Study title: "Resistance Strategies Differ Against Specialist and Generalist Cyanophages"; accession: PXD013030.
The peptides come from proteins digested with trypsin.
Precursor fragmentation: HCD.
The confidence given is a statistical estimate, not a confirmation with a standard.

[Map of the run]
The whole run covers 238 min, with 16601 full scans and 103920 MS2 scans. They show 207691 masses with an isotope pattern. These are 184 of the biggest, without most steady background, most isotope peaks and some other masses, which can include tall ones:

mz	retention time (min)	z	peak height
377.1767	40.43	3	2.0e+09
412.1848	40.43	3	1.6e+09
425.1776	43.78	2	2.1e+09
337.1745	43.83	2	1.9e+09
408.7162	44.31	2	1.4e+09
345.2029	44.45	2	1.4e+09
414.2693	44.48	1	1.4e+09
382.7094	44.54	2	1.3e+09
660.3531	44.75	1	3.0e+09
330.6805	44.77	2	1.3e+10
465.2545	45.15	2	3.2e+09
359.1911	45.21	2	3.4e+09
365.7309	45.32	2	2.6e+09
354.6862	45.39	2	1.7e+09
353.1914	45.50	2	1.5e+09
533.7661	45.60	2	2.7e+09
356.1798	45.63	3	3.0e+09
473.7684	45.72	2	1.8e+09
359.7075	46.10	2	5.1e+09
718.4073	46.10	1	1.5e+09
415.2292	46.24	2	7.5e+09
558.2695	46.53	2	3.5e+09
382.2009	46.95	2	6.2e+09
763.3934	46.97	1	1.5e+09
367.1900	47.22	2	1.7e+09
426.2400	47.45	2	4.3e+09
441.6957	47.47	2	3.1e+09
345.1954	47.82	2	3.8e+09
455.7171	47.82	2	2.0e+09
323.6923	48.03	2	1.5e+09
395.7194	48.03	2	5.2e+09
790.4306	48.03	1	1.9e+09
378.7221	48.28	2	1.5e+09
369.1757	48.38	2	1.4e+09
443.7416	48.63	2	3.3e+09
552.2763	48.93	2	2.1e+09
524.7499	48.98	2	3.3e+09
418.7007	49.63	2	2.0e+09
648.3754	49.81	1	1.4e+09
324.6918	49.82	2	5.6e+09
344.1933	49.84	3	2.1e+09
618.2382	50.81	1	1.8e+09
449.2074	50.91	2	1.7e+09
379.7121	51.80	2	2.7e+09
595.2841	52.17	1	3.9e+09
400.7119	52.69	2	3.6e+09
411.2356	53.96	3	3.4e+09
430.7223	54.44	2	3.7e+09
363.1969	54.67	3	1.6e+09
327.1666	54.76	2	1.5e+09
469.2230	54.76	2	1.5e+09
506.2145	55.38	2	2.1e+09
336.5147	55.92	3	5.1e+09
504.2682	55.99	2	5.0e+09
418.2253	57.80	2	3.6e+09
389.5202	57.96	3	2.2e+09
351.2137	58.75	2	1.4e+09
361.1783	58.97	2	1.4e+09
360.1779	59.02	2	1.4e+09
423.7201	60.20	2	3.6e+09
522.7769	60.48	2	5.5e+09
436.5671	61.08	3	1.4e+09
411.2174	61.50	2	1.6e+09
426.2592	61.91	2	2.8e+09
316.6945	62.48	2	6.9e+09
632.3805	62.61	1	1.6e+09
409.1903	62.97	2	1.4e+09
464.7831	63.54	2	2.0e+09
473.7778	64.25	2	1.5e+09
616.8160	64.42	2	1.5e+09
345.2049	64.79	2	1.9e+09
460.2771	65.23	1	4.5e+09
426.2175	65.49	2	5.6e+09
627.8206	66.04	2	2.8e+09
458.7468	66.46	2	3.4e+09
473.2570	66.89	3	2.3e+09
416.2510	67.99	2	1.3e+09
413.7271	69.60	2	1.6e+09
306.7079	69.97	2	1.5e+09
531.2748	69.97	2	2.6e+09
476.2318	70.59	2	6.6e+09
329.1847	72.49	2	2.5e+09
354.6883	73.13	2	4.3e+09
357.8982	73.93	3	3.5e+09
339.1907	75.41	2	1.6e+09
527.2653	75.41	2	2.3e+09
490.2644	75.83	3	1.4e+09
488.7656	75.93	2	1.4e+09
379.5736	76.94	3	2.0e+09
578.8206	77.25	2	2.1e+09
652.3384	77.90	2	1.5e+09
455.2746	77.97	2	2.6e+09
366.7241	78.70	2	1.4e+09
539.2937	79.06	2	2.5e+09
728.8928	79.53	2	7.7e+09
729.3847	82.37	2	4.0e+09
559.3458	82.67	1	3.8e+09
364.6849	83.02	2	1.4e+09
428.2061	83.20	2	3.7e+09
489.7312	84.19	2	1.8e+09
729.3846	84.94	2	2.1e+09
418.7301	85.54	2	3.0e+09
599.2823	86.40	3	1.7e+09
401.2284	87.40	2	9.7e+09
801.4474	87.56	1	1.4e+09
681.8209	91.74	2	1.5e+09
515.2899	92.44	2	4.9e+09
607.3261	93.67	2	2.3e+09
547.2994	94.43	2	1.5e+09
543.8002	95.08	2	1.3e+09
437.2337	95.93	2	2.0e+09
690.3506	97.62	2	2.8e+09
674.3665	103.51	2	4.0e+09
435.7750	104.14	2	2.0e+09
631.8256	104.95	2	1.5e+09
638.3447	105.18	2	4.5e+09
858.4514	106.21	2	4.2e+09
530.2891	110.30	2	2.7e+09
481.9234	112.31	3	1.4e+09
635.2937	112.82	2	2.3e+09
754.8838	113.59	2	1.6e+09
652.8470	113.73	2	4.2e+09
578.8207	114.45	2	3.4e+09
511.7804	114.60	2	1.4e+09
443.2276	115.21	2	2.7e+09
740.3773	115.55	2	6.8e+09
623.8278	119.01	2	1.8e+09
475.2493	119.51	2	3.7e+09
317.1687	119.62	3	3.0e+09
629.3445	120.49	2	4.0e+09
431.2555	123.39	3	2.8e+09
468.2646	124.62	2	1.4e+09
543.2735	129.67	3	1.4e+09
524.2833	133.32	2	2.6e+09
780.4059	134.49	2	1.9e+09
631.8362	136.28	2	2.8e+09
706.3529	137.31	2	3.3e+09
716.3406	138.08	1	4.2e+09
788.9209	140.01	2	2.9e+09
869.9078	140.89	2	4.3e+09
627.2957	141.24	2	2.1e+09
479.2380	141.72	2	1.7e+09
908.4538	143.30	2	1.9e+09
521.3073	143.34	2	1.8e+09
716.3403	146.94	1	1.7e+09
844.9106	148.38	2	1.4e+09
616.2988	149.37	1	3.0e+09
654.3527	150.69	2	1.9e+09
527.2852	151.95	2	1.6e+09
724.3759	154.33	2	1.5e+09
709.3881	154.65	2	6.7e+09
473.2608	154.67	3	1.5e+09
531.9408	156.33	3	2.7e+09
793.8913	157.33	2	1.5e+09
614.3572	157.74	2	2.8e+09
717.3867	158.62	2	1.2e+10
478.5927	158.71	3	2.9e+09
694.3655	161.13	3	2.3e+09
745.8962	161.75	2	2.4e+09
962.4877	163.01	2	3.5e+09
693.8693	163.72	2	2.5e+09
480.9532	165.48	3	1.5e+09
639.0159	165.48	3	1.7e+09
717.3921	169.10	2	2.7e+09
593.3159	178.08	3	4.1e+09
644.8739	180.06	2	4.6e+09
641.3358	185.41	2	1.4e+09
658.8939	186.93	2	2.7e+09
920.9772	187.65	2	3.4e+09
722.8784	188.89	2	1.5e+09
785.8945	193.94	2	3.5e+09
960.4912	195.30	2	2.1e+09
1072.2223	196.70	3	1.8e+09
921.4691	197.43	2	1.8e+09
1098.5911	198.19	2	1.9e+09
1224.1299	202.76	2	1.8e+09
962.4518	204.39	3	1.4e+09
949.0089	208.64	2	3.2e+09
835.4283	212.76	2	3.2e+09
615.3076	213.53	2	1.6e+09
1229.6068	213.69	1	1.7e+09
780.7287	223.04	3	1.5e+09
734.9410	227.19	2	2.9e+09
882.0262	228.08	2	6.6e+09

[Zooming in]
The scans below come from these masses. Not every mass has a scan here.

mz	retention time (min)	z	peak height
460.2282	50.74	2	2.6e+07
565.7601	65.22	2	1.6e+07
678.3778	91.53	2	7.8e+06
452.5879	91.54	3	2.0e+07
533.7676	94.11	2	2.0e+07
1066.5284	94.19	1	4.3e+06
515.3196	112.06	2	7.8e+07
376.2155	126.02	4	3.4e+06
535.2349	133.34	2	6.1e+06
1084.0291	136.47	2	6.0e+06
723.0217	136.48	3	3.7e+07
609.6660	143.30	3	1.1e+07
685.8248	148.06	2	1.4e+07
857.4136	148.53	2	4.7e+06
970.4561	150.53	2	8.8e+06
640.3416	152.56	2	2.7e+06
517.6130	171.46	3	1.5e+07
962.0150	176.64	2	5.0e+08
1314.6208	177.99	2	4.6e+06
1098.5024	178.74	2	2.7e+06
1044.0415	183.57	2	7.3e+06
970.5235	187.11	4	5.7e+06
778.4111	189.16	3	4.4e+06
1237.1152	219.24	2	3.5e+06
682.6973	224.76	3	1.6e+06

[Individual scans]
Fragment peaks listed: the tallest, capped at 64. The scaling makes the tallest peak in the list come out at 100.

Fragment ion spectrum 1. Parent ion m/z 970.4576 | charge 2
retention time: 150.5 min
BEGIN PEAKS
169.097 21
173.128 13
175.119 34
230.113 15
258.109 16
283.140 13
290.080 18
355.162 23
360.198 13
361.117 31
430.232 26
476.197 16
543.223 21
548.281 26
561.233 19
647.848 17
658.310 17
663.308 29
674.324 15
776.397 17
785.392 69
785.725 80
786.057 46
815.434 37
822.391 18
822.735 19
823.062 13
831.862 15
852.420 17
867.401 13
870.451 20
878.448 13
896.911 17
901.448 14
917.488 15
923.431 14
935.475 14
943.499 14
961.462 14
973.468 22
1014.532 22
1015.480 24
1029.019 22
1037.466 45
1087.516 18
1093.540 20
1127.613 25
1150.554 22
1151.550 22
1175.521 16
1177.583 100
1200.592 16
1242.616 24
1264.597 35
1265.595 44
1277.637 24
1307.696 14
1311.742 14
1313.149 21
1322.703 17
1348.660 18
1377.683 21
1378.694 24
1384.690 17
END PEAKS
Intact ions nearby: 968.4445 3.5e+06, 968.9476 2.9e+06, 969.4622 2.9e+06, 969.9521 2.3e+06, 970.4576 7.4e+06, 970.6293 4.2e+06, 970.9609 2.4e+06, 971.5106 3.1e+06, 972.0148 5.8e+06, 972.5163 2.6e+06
Leading candidate: SIC(+57.02)EALNINM(+15.99)IDSTGGAR isolated at M+2 (confidence 0.99)
Peak identities: a2 173.128, y1 175.119, y4 360.198, C(+57.02)EA internal 361.117, b5-H2O 543.223, y6 548.281, b5 561.233, y7 663.308, b6 674.324, y8 776.397, b8 901.448, y9 923.431, y10-CH4SO 973.468, b9 1015.480, y10 1037.466, y11 1150.554, y11 13C 1151.550, y12-CH4SO 1200.592, y12 1264.597, y12 13C 1265.595, y13 1377.683, y13 13C 1378.694

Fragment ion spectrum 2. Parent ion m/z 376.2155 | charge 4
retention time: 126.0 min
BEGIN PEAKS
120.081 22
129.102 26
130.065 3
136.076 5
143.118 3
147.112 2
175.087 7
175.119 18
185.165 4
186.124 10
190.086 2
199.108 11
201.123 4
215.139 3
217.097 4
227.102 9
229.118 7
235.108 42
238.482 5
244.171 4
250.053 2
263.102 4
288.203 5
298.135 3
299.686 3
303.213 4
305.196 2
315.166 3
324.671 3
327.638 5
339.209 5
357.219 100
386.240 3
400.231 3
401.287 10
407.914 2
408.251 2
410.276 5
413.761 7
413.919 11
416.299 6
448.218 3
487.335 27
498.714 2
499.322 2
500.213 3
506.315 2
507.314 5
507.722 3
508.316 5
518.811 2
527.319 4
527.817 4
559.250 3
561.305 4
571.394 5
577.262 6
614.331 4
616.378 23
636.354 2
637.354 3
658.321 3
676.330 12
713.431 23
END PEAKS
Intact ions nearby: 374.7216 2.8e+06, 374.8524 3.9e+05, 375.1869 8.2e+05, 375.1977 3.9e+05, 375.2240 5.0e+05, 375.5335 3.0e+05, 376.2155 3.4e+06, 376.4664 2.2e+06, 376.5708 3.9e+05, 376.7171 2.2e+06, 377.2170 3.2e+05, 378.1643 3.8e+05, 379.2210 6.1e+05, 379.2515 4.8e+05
Leading candidate: DFGKEVIPEALKR (confidence 0.99)
Peak identities: immonium F 120.081, y1 175.119, GK internal 186.124, PE-CO internal 199.108, EV-CO internal 201.123, PE internal 227.102, EV internal 229.118, a2 235.108, y6³⁺ 238.482, y4²⁺ 244.171, b2 263.102, y5-H2O²⁺ 299.686, y2 303.213, GKE internal 315.166, y6²⁺ 357.219, y7²⁺ 413.761, y11³⁺ 413.919, y3 416.299, b4 448.218, y4 487.335, y9-H2O²⁺ 518.811, y9²⁺ 527.817, b5-H2O 559.250, b5 577.262, y5 616.378, b6-H2O 658.321, b6 676.330, y6 713.431

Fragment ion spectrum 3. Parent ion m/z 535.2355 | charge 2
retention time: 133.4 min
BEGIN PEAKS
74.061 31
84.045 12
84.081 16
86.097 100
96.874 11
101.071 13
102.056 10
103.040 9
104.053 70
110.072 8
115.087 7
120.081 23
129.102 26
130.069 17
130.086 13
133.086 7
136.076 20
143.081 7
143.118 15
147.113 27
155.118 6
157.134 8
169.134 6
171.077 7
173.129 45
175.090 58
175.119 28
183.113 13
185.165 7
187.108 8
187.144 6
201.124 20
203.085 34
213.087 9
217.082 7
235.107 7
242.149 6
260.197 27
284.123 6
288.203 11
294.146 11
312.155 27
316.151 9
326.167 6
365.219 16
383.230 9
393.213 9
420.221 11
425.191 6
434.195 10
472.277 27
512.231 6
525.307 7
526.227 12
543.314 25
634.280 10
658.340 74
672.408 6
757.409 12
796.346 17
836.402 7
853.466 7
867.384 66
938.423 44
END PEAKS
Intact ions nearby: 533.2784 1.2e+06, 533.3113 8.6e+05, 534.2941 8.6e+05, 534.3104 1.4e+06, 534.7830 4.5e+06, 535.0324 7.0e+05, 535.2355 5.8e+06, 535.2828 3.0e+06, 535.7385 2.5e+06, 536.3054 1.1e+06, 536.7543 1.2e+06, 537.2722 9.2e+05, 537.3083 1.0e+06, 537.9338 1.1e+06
Leading candidate: no peptide assigned

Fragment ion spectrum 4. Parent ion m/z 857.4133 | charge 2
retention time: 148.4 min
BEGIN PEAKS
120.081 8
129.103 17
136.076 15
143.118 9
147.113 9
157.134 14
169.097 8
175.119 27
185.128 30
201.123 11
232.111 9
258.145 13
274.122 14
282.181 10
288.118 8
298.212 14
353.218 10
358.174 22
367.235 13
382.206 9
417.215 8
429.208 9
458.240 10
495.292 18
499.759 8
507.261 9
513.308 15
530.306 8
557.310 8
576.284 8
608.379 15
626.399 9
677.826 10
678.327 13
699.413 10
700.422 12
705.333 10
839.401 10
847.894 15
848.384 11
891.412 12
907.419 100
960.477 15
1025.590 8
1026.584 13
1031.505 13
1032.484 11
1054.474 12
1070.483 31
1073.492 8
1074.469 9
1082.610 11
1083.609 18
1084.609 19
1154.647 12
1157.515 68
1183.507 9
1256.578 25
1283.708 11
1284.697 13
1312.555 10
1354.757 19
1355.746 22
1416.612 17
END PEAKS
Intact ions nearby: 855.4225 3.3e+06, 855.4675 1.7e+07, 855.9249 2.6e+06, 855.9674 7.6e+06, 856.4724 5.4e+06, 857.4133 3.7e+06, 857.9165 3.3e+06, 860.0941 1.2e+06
Leading candidate: ALLC(+57.02)VSYPTSDC(+57.02)SIK (confidence 0.99)
Peak identities: y1-H2O 129.103, immonium Y 136.076, y1 147.113, a2 157.134, b2 185.128, b3 298.212, b4 458.240, y4 507.261, b5 557.310, y8 907.419, y9 1070.483, y10 1157.515, y11 1256.578, y12 1416.612

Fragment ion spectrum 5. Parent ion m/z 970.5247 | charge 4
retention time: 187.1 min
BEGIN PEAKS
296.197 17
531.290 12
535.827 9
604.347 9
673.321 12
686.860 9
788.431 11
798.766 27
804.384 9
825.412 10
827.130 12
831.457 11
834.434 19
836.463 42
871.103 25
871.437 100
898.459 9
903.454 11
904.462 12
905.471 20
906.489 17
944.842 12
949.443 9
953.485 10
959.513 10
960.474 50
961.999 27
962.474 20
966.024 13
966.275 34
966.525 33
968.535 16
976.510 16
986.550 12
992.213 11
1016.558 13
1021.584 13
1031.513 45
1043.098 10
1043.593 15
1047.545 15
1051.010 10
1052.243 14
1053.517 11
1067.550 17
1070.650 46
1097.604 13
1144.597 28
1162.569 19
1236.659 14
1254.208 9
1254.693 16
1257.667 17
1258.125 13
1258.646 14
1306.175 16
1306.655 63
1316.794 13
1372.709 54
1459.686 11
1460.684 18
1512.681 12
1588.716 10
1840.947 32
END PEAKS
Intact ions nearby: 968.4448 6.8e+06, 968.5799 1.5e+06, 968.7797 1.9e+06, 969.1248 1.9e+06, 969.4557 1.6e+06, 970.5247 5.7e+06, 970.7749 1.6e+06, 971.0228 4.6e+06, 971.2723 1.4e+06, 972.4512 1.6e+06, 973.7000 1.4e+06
Leading candidate: ATTSDLHVVETRPLVAPALLHGDLPIDAAATETVASAR (confidence 0.90)
Peak identities: y6 604.347, y14²⁺ 686.860, b23³⁺ 798.766, b8 825.412, y8 834.434, b24³⁺ 836.463, y9 905.471, b27³⁺ 944.842, p-H2O⁴⁺ 966.024, p-NH3⁴⁺ 966.275, p-NH3⁴⁺ 13C 966.525, b28³⁺ 968.535, y10 976.510, b19²⁺ 986.550, b29³⁺ 992.213, b20²⁺ 1043.098, b20²⁺ 13C 1043.593, y11 1047.545, b10 1053.517, y32³⁺ 1097.604, y12 1162.569, y13-NH3 1258.646, y14 1372.709

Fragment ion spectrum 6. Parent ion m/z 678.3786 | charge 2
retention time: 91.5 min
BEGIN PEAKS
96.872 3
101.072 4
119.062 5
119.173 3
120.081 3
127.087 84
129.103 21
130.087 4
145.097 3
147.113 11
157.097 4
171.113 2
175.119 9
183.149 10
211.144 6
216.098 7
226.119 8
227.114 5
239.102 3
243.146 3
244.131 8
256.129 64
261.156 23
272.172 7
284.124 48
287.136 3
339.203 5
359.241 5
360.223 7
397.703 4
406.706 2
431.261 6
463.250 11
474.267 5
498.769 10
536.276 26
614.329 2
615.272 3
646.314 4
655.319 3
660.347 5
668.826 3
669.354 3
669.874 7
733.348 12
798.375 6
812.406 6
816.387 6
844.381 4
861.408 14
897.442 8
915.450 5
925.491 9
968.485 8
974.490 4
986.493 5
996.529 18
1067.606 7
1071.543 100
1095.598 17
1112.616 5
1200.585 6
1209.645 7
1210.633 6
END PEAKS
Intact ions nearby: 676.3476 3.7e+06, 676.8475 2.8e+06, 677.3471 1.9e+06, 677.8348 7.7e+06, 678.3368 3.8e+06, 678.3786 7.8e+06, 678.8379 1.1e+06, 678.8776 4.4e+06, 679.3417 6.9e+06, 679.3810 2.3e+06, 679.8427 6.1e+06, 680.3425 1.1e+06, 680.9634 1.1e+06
Leading candidate: SRPC(+57.02)PTLLAVNK (confidence 0.99)
Peak identities: y1-H2O 129.103, y1-NH3 130.087, y1 147.113, b2-NH3 227.114, y2-H2O 243.146, y2-NH3 244.131, y2 261.156, y3 360.223, b7-H2O²⁺ 397.703, b7²⁺ 406.706, y4 431.261, b8²⁺ 463.250, b9²⁺ 498.769, b7 812.406, b8 925.491, b9 996.529, a10 1067.606, b10 1095.598, y10 1112.616, b11 1209.645

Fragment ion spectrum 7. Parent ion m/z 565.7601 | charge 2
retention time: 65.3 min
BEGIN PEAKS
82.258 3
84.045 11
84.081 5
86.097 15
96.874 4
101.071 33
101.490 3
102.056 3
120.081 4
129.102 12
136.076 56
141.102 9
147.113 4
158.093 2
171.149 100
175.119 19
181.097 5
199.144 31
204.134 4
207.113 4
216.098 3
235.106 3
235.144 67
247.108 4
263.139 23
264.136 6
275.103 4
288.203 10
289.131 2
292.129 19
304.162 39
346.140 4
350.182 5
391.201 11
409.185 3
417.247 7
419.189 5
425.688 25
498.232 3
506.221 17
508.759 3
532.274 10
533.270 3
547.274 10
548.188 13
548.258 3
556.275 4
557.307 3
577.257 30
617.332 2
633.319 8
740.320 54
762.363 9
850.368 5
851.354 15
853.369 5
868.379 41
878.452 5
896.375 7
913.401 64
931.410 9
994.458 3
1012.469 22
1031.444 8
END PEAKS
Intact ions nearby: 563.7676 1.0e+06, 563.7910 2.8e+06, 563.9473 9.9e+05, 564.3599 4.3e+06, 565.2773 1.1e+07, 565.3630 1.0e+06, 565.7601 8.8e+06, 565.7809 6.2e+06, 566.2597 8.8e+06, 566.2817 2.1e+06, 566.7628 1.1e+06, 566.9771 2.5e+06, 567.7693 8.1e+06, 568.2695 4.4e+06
Leading candidate: VYQYASDER (confidence 0.99)
Peak identities: immonium E-H2O 84.045, immonium Q 101.071, immonium E 102.056, immonium Y 136.076, y1-NH3 158.093, y1 175.119, YA-CO internal 207.113, YA internal 235.106, a2 235.144, b2 263.139, YQ-CO internal 264.136, y5²⁺ 289.131, YQ internal 292.129, y2 304.162, b3 391.201, y3 419.189, y7-H2O²⁺ 425.688, y4 506.221, y5 577.257, y6 740.320, y7-H2O 850.368, y7-NH3 851.354, y7 868.379, y8 1031.444

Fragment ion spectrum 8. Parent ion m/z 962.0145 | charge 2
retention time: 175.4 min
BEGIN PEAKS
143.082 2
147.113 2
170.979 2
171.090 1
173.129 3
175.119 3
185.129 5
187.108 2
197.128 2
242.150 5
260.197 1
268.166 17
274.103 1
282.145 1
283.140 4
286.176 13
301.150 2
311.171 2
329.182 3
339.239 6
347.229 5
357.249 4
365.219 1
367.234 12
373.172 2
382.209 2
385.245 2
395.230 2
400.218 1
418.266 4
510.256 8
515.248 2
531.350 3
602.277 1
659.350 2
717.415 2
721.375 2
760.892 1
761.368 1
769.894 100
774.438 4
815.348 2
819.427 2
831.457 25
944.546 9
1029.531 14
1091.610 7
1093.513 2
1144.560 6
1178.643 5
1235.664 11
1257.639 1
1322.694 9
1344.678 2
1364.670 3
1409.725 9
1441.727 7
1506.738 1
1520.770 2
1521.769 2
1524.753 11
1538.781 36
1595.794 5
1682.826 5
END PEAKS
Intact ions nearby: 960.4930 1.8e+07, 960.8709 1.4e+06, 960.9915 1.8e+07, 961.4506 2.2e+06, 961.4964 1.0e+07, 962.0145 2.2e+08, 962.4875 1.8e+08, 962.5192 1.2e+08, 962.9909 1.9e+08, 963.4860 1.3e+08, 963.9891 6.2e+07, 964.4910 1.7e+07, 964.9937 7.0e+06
Leading candidate: IATVPPSLN(+0.98)GALEALNADR (confidence 0.99)
Peak identities: y1 175.119, b2 185.129, VP internal 197.128, GAL internal 242.150, b3-H2O 268.166, PPS internal 282.145, b3 286.176, a4 357.249, b4-H2O 367.234, SLN(+0.98)G internal 373.172, b4 385.245, TVPP internal 395.230, PPSLN(+0.98) internal 510.256, y6 659.350, y14²⁺ 721.375, y15-H2O²⁺ 760.892, y15²⁺ 769.894, y16²⁺ 819.427, y10 1029.531, y11 1144.560, y12 1257.639, y13 1344.678, y14 1441.727, y15-H2O 1520.770, y15-H2O 13C 1521.769, y15 1538.781

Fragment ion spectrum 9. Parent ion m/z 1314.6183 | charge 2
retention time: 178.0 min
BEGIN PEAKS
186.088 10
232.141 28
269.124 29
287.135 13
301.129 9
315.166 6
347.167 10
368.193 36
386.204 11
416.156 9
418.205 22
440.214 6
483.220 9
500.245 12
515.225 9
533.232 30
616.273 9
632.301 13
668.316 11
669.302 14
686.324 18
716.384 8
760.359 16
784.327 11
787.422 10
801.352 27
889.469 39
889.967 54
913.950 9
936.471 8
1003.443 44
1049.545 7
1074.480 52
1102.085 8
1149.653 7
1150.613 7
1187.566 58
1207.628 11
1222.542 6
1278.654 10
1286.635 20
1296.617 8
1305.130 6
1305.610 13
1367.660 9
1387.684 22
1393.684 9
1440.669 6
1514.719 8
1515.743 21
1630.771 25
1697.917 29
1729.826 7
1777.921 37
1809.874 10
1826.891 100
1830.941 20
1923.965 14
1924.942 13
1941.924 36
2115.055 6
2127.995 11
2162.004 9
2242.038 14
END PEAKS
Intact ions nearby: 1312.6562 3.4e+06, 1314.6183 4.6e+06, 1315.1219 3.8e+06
Leading candidate: NATVNWDPVDQTVLANEQVDADGR isolated at M+1 (confidence 0.99)
Peak identities: b2 186.088, y2 232.141, b3-H2O 269.124, b3 287.135, NW internal 301.129, TVN internal 315.166, y3 347.167, b4-H2O 368.193, b4 386.204, NWD internal 416.156, y4 418.205, PVDQ internal 440.214, b5-NH3 483.220, b5 500.245, y5-H2O 515.225, y5 533.232, y6 632.301, b6-H2O 668.316, b6-NH3 669.302, b6 686.324, y7 760.359, b7-NH3 784.327, b7 801.352, y17²⁺ 913.950, y9 1003.443, y10 1074.480, y11 1187.566, b11-H2O 1222.542, y12 1286.635, p-NH3²⁺ 1305.610, y13 1387.684, b13 1440.669, y14 1515.743, y15 1630.771, y16 1729.826, y17-NH3 1809.874, y17 1826.891, y18 1941.924, y19 2127.995, y20 2242.038

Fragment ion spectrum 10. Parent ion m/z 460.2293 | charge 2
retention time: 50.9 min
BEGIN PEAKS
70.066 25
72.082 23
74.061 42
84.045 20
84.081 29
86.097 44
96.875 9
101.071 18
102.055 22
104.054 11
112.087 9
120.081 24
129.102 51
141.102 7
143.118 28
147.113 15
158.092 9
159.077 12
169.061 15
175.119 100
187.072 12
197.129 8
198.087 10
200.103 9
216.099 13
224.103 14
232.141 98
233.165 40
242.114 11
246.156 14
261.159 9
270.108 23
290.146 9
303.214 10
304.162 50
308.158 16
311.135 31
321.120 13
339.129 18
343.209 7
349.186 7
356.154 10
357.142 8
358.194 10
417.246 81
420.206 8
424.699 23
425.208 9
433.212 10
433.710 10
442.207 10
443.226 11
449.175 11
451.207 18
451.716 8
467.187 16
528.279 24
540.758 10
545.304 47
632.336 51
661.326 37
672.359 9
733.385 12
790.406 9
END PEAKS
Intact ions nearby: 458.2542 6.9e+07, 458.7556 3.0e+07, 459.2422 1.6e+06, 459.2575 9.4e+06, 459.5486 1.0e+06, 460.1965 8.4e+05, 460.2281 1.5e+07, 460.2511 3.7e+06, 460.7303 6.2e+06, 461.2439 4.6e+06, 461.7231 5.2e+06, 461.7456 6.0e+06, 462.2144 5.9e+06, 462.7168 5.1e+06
Leading candidate: EGTSQLER (confidence 0.99)
Peak identities: immonium T 74.061, immonium E-H2O 84.045, immonium L/I 86.097, immonium Q 101.071, a1 102.055, immonium R-NH3 112.087, y1-NH3 158.092, a2 159.077, b2-H2O 169.061, y1 175.119, b2 187.072, SQ-H2O internal 198.087, SQ internal 216.099, b3-H2O 270.108, y2 304.162, y5-NH3²⁺ 308.158, b4-H2O 357.142, y6-H2O²⁺ 358.194, y3 417.246, p-NH3²⁺ 451.716, y4-NH3 528.279, y4 545.304, y5 632.336, y6 733.385, y7 790.406

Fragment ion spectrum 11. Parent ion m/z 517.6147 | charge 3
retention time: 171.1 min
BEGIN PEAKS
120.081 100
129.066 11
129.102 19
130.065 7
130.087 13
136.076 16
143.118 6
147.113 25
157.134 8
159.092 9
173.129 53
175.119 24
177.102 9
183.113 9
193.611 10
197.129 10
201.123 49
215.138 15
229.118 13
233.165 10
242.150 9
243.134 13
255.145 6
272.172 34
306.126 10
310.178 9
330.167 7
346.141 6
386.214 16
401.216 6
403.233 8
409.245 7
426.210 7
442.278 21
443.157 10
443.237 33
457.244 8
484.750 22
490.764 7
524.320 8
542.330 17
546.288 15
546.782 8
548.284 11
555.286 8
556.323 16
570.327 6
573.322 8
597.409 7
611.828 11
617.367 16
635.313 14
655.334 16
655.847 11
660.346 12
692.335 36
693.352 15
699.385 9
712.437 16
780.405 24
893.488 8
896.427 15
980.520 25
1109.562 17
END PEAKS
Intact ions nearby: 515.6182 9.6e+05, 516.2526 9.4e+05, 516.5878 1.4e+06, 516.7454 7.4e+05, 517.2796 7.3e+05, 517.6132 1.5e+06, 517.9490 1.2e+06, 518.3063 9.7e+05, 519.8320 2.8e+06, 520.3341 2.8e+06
Leading candidate: GALSLESLSFHYVK (confidence 0.99)
Peak identities: immonium F 120.081, b2 129.066, y1-H2O 129.102, y1-NH3 130.087, immonium Y 136.076, y1 147.113, b3 242.150, SLE internal 330.167, y3 409.245, y8²⁺ 490.764, y9²⁺ 555.286, y10²⁺ 611.828, y6 780.405, y7 893.488, y8 980.520, y9 1109.562

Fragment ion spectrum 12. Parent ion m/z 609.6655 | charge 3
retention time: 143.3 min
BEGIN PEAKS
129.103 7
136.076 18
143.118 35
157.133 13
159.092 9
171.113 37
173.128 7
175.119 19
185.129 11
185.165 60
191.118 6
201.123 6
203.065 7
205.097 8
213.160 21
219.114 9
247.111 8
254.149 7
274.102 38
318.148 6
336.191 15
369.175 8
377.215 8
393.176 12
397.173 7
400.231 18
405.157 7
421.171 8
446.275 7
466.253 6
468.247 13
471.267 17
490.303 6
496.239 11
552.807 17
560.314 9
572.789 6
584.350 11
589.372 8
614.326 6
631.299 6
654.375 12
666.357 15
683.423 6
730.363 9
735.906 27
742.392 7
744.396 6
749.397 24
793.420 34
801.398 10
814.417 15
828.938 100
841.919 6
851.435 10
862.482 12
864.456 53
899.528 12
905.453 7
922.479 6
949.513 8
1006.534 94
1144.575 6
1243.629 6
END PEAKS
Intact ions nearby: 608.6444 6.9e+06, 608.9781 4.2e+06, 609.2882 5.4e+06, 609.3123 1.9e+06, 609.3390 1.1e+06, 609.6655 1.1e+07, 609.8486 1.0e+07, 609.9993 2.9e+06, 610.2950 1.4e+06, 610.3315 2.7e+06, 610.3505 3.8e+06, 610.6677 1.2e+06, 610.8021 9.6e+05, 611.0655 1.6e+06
Leading candidate: VAADYERPLEVIAPGAR (confidence 0.99)
Peak identities: immonium Y 136.076, a2 143.118, b2 171.113, y1 175.119, y4 400.231, AADY internal 421.171, y5 471.267, b10²⁺ 572.789, y6 584.350, y12²⁺ 654.375, y7 683.423, y13²⁺ 735.906, y14²⁺ 793.420, y15²⁺ 828.938, y16²⁺ 864.456, b10 1144.575, b11 1243.629

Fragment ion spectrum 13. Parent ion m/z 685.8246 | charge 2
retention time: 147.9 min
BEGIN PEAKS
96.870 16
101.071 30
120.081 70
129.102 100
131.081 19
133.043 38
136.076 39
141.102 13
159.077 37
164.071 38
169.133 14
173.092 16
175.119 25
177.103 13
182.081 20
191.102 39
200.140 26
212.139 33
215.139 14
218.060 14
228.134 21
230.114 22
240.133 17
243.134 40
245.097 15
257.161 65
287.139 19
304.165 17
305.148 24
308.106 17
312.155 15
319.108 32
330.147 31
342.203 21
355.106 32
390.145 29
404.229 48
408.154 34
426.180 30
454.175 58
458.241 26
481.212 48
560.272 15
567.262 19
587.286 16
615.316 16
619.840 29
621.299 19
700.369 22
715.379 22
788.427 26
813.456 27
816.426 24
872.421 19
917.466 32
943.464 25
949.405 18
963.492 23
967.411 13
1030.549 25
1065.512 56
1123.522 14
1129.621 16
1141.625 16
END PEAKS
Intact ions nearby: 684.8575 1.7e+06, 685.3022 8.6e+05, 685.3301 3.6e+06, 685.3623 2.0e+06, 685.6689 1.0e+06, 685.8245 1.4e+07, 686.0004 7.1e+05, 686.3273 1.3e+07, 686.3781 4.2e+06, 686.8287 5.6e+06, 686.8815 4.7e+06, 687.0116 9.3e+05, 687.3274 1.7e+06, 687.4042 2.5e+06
Leading candidate: (+57.02)-AKFPDVTFC(+57.02)GTA (confidence 0.65); alternatively AK(+57.02)FPDVTFC(+57.02)GTA (confidence 0.05)
These differ only in where the modification sits.
Peak identities under the best match: a1 101.071, immonium F 120.081, immonium C(cam) 133.043, y2-H2O 173.092, y2 191.102, y3-H2O 230.114, b2-NH3 240.133, b2 257.161, PDV internal 312.155, C(+57.02)GT internal 319.108, y4-H2O 390.145, b3 404.229, y4 408.154, PDVTF internal 560.272, b6 715.379, a7 788.427, b7 816.426, y9-H2O 949.405, b8 963.492, y9 967.411, b9 1123.522

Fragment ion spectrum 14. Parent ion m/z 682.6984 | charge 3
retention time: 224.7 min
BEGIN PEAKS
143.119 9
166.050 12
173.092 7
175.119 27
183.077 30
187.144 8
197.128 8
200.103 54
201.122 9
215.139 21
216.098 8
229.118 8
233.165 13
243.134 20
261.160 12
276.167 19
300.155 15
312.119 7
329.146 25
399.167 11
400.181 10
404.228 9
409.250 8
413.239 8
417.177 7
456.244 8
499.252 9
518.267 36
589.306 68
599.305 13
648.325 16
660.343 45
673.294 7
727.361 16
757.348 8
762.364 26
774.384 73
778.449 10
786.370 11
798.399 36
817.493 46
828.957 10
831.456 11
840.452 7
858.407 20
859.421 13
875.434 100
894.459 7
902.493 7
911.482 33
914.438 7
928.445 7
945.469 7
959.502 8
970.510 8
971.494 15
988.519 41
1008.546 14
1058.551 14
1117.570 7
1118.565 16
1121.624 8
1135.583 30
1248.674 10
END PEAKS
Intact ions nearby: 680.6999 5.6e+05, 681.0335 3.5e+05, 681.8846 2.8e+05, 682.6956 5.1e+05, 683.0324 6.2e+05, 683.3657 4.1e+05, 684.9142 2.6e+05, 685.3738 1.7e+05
Leading candidate: AQEAVDLALFLTNAANQTR (confidence 0.90)
Peak identities: y1 175.119, b2-NH3 183.077, LT-CO internal 187.144, LT-H2O internal 197.128, b2 200.103, DL-CO internal 201.122, LT internal 215.139, TN internal 216.098, DL internal 229.118, LF-CO internal 233.165, LF internal 261.160, y2 276.167, EAV internal 300.155, b3-NH3 312.119, b3 329.146, b4 400.181, y3 404.228, DLAL internal 413.239, b5 499.252, y4 518.267, y5 589.306, y6 660.343, b7 727.361, y7 774.384, b8 798.399, y8-NH3 858.407, y8 875.434, b9-NH3 894.459, b9 911.482, y9-H2O 970.510, y9-NH3 971.494, y9 988.519, b10 1058.551, y10-H2O 1117.570, y10-NH3 1118.565, y10 1135.583, y11 1248.674

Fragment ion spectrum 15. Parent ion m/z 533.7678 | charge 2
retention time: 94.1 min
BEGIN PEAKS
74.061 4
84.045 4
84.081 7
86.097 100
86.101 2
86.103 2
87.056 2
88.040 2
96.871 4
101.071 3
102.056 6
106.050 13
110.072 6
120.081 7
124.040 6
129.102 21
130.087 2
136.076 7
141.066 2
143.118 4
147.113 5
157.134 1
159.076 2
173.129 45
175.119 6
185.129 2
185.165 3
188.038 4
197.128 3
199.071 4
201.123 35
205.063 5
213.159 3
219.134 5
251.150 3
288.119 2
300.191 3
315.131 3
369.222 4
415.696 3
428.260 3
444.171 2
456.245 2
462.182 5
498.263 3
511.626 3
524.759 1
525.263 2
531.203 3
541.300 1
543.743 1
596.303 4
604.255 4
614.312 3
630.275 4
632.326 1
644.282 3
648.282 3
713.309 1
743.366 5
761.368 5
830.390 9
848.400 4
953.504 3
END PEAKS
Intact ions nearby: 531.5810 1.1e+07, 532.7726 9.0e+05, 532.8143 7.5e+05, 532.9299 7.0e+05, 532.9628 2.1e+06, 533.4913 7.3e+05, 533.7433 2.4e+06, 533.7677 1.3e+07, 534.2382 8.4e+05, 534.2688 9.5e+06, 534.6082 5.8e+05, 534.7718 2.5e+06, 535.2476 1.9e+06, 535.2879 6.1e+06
Leading candidate: TVVSSSAESLS (confidence 0.99)
Peak identities: a1 74.061, immonium E-H2O 84.045, immonium L/I 86.097, y1-H2O 88.040, immonium E 102.056, y1 106.050, SA-H2O internal 141.066, SA internal 159.076, a2 173.129, b2 201.123, y2 219.134, SAE internal 288.119, b3 300.191, b5-H2O 456.245, p-H2O²⁺ 524.759, p-H2O²⁺ 13C 525.263, b7-H2O 614.312, b7 632.326, b8 761.368, b9-H2O 830.390, b9 848.400

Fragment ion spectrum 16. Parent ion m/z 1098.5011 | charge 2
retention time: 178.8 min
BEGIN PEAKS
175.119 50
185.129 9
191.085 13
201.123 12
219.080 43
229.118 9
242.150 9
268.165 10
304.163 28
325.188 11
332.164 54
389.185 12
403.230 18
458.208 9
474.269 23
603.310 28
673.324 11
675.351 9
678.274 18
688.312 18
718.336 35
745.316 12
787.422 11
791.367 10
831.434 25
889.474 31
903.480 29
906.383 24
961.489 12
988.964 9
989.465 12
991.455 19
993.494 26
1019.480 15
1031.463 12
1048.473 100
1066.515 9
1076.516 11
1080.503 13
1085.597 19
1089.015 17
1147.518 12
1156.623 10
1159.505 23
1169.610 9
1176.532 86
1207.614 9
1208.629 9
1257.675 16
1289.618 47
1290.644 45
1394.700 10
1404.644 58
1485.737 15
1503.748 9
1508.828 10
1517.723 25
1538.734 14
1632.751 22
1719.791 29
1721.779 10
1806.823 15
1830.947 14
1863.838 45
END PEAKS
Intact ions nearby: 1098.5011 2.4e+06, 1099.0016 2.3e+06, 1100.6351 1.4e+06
Leading candidate: unassigned

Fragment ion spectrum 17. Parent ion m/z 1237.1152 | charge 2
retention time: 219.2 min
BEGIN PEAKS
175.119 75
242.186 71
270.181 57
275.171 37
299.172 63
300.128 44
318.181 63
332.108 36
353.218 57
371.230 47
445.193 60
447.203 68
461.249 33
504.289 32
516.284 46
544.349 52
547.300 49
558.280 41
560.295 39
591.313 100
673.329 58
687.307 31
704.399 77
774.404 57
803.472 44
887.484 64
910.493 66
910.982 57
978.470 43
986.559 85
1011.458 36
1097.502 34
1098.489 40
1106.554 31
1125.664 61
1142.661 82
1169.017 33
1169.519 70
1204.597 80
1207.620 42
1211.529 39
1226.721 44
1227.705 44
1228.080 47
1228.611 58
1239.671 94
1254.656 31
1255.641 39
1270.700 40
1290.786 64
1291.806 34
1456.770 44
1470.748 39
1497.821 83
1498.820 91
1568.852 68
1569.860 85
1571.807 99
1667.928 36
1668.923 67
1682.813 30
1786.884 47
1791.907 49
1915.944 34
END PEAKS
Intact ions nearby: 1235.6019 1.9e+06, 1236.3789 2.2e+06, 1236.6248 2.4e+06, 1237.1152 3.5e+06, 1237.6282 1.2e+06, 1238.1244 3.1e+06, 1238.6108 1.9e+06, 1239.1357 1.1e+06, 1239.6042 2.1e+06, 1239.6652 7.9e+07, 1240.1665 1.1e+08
Leading candidate: DSELLESQDWQGVVIDEAQAIK (confidence 0.99)
Peak identities: y2-H2O 242.186, b3 332.108, b4 445.193, b5 558.280, b6 687.307, y7 774.404, y8 887.484, y9 986.559, y11 1142.661, p-H2O²⁺ 1228.080, p-NH3²⁺ 1228.611, y12 1270.700, y13 1456.770, y14 1571.807, b15-NH3 1682.813, y16 1786.884, y17 1915.944

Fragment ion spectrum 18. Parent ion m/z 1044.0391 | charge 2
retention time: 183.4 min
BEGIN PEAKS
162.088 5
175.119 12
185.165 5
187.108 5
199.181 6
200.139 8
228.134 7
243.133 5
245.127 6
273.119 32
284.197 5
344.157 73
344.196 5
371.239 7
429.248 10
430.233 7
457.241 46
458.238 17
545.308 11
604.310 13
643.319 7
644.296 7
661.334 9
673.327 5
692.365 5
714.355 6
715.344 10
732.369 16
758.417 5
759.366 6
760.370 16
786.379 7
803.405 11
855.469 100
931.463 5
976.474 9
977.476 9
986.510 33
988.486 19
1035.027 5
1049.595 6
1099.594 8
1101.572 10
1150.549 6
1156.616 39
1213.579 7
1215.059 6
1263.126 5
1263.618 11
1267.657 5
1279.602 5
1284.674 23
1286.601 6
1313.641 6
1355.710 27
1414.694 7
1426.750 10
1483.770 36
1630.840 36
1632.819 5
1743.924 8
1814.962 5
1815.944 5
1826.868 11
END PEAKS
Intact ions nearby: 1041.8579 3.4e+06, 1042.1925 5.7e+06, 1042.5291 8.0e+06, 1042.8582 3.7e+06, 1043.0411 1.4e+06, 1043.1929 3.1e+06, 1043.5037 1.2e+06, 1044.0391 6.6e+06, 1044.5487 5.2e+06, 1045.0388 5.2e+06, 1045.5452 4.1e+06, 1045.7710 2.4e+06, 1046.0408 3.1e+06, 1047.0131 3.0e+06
Leading candidate: (+57.02)-SQAIFGAAQGLMPGGVSSPVR (confidence 0.55)
Peak identities: y1 175.119, VS internal 187.108, a2 245.127, b2 273.119, b3 344.157, y3 371.239, a4 429.248, b4 457.241, y5 545.308, b5 604.310, b6-H2O 643.319, b6 661.334, b7-H2O 714.355, b7-NH3 715.344, b7 732.369, y8 758.417, b8-NH3 786.379, b8 803.405, y9 855.469, b9 931.463, y10 986.510, b10 988.486, p-H2O²⁺ 1035.027, y11 1099.594, b11 1101.572, y12 1156.616, y13-NH3 1267.657, y13 1284.674, y14 1355.710, y15 1426.750, y16 1483.770, y17 1630.840, y18 1743.924, y19 1814.962

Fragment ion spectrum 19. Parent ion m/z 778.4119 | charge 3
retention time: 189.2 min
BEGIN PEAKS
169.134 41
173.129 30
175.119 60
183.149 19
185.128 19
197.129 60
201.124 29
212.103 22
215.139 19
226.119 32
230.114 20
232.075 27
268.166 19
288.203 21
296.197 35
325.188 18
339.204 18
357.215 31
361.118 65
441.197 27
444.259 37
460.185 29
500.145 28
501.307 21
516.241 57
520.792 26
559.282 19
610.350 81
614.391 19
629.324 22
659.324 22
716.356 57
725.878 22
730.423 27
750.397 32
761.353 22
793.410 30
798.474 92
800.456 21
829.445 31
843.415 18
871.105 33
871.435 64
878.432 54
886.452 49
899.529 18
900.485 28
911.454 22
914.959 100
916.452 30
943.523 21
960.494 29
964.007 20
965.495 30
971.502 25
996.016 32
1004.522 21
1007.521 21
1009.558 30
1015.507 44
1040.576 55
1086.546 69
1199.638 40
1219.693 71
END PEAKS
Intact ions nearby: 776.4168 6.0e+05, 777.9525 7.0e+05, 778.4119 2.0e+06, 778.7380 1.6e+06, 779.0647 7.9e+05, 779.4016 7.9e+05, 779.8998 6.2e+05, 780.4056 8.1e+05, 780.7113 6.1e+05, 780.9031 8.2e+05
Leading candidate: C(+57.02)AEVIDLDPVPLGAASLAQVHR isolated at M+2 (confidence 0.90)
Peak identities: y1 175.119, b2 232.075, b3 361.118, b4 460.185, y10 1009.558, y12 1219.693

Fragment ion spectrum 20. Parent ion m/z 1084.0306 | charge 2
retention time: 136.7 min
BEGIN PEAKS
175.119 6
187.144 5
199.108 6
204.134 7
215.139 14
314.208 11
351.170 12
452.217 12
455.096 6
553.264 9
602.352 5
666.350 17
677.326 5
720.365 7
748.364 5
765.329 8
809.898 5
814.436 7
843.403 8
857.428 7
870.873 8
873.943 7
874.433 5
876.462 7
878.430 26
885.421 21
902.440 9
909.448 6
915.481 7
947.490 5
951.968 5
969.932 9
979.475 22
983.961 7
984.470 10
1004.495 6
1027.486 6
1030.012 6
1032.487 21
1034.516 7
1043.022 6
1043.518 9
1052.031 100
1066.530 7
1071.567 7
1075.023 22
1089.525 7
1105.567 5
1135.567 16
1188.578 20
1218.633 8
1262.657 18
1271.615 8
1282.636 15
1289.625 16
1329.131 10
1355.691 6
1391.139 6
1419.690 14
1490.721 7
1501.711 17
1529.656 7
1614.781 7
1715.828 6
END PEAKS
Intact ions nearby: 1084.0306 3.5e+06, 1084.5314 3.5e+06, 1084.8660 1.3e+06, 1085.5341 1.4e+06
Leading candidate: ISYGGAQAHFGVTPDLTTM(+15.99)GK (confidence 0.99)
Peak identities: LT-CO internal 187.144, TP internal 199.108, y2 204.134, LT internal 215.139, y3 351.170, y4 452.217, y5 553.264, y6-CH4SO 602.352, y6 666.350, b7 677.326, a8 720.365, b8 748.364, y15²⁺ 809.898, y8-CH4SO 814.436, a9 857.428, y8 878.430, b9 885.421, y18²⁺ 902.440, y9-CH4SO 915.481, y19-CH4SO²⁺ 951.968, y9 979.475, y19²⁺ 983.961, y19²⁺ 13C 984.470, a10 1004.495, y20²⁺ 1027.486, b10 1032.487, p-CH4SO²⁺ 1052.031, y11-CH4SO 1071.567, p-H2O²⁺ 1075.023, y11 1135.567, b12 1188.578, y12-CH4SO 1218.633, b13-H2O 1271.615, y12 1282.636, b13 1289.625, y13-CH4SO 1355.691, y13 1419.690, y14 1490.721, b15 1501.711, b16 1614.781, b17 1715.828

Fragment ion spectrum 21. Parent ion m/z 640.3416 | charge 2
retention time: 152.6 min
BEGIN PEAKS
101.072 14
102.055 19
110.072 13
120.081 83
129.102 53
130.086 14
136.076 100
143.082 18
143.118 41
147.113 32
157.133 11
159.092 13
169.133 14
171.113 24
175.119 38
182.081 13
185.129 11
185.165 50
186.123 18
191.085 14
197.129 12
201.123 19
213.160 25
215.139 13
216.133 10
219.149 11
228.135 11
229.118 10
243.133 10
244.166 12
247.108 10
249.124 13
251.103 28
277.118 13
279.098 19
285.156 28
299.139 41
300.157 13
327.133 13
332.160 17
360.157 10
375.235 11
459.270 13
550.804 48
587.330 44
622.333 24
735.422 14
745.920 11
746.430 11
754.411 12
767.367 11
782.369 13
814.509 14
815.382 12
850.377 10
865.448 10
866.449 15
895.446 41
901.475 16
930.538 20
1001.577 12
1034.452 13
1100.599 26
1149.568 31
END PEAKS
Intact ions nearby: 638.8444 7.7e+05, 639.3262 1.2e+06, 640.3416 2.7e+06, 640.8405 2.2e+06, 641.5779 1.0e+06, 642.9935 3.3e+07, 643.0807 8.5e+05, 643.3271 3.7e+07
Leading candidate: GINVC(+57.02)IYGLNR isolated at M+1 (confidence 0.90)
Peak identities: immonium Y 136.076, a2 143.118, b2 171.113, y1 175.119, b3 285.156, y4 459.270, y5 622.333, y6 735.422, y7 895.446

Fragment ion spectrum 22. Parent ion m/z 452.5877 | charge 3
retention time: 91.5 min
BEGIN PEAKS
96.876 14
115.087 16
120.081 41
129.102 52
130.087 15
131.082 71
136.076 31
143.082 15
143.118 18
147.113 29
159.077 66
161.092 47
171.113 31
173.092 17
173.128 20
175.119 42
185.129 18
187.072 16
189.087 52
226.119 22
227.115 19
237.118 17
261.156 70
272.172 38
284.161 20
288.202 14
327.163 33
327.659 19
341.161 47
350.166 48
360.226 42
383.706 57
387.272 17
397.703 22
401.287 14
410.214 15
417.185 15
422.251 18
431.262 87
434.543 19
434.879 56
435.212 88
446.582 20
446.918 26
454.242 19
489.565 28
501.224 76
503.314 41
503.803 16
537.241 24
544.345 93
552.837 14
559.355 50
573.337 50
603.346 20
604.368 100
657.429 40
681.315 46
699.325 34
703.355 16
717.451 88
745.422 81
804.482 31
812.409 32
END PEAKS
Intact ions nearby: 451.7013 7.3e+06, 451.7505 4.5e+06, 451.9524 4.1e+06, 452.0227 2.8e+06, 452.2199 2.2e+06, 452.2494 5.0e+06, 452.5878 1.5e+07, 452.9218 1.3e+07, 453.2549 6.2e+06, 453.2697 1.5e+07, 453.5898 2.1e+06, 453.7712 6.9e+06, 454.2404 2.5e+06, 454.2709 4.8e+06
The same neutral mass as scan 6, at another charge and at about the same time. Recurring here: scan 6's b7, y1, y2, y3 and y4.
Leading candidate: SRPC(+57.02)PTLLAVNK (confidence 0.99)
Peak identities: y1-H2O 129.102, y1-NH3 130.087, y2²⁺ 131.082, y1 147.113, b2-NH3 227.115, y2 261.156, b6-H2O²⁺ 341.161, b6²⁺ 350.166, y3 360.226, b7-H2O²⁺ 397.703, y4 431.262, p-H2O³⁺ 446.582, p-H2O³⁺ 13C 446.918, b8-H2O²⁺ 454.242, b4 501.224, y5 544.345, y6 657.429, b6-H2O 681.315, b6 699.325, b7 812.409

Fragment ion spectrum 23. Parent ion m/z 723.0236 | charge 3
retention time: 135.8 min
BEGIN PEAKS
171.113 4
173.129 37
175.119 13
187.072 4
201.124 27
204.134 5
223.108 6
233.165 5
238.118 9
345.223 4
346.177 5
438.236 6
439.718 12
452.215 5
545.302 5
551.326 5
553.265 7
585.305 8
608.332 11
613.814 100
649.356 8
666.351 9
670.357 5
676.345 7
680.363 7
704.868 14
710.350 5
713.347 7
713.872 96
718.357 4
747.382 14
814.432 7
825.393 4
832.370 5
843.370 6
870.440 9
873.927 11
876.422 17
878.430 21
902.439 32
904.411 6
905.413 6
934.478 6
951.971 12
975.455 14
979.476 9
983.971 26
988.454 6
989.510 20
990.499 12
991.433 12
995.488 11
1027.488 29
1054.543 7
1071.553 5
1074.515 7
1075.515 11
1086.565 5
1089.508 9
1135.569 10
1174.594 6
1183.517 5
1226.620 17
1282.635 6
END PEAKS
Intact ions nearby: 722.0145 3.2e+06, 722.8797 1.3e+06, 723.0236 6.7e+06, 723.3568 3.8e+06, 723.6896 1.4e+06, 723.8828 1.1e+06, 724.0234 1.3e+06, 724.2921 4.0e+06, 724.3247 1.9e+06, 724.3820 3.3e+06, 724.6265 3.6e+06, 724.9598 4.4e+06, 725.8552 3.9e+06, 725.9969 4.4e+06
Same neutral mass as scan 20, in a different charge state. Shared peaks include that scan's y6, y8, y9, y11, y12, y18²⁺, y19²⁺ and y20²⁺.
Leading candidate: ISYGGAQAHFGVTPDLTTM(+15.99)GK (confidence 0.99)
Peak identities: a2 173.129, b2 201.124, y2 204.134, b3-H2O 346.177, y8²⁺ 439.718, y4 452.215, y5 553.265, y6 666.351, y13²⁺ 710.350, y8-CH4SO 814.432, y18-CH4SO²⁺ 870.440, y17²⁺ 873.927, y8 878.430, y18²⁺ 902.439, y19-CH4SO²⁺ 951.971, y19-NH3²⁺ 975.455, y9 979.476, y19²⁺ 983.971, y20-CH4SO²⁺ 995.488, y20²⁺ 1027.488, b11 1089.508, y11 1135.569, y12 1282.635
Probable co-eluting peptide: RFDEAVGEAVVFSQDNHSR/3 at m/z 721.68, with y1 175.119, b6 718.357, y7 843.370, b8 904.411, b10 1074.515

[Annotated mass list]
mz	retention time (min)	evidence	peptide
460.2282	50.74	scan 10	EGTSQLER
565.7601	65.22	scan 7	VYQYASDER
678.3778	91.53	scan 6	SRPC(+57.02)PTLLAVNK
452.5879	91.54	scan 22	SRPC(+57.02)PTLLAVNK
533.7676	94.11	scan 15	TVVSSSAESLS
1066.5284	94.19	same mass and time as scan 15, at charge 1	TVVSSSAESLS
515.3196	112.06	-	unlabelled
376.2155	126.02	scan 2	DFGKEVIPEALKR
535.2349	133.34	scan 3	unlabelled
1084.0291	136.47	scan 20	ISYGGAQAHFGVTPDLTTM(+15.99)GK
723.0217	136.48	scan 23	ISYGGAQAHFGVTPDLTTM(+15.99)GK
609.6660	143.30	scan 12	VAADYERPLEVIAPGAR
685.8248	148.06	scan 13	(+57.02)-AKFPDVTFC(+57.02)GTA (uncertain)
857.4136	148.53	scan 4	ALLC(+57.02)VSYPTSDC(+57.02)SIK
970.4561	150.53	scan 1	SIC(+57.02)EALNINM(+15.99)IDSTGGAR isolated at M+2
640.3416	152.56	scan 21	GINVC(+57.02)IYGLNR isolated at M+1
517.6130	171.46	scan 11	GALSLESLSFHYVK
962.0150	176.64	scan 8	IATVPPSLN(+0.98)GALEALNADR
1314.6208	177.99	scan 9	NATVNWDPVDQTVLANEQVDADGR isolated at M+1
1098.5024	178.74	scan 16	unlabelled
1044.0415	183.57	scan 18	(+57.02)-SQAIFGAAQGLMPGGVSSPVR (uncertain)
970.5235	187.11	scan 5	ATTSDLHVVETRPLVAPALLHGDLPIDAAATETVASAR
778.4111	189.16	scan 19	C(+57.02)AEVIDLDPVPLGAASLAQVHR isolated at M+2
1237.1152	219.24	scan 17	DSELLESQDWQGVVIDEAQAIK
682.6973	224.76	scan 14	AQEAVDLALFLTNAANQTR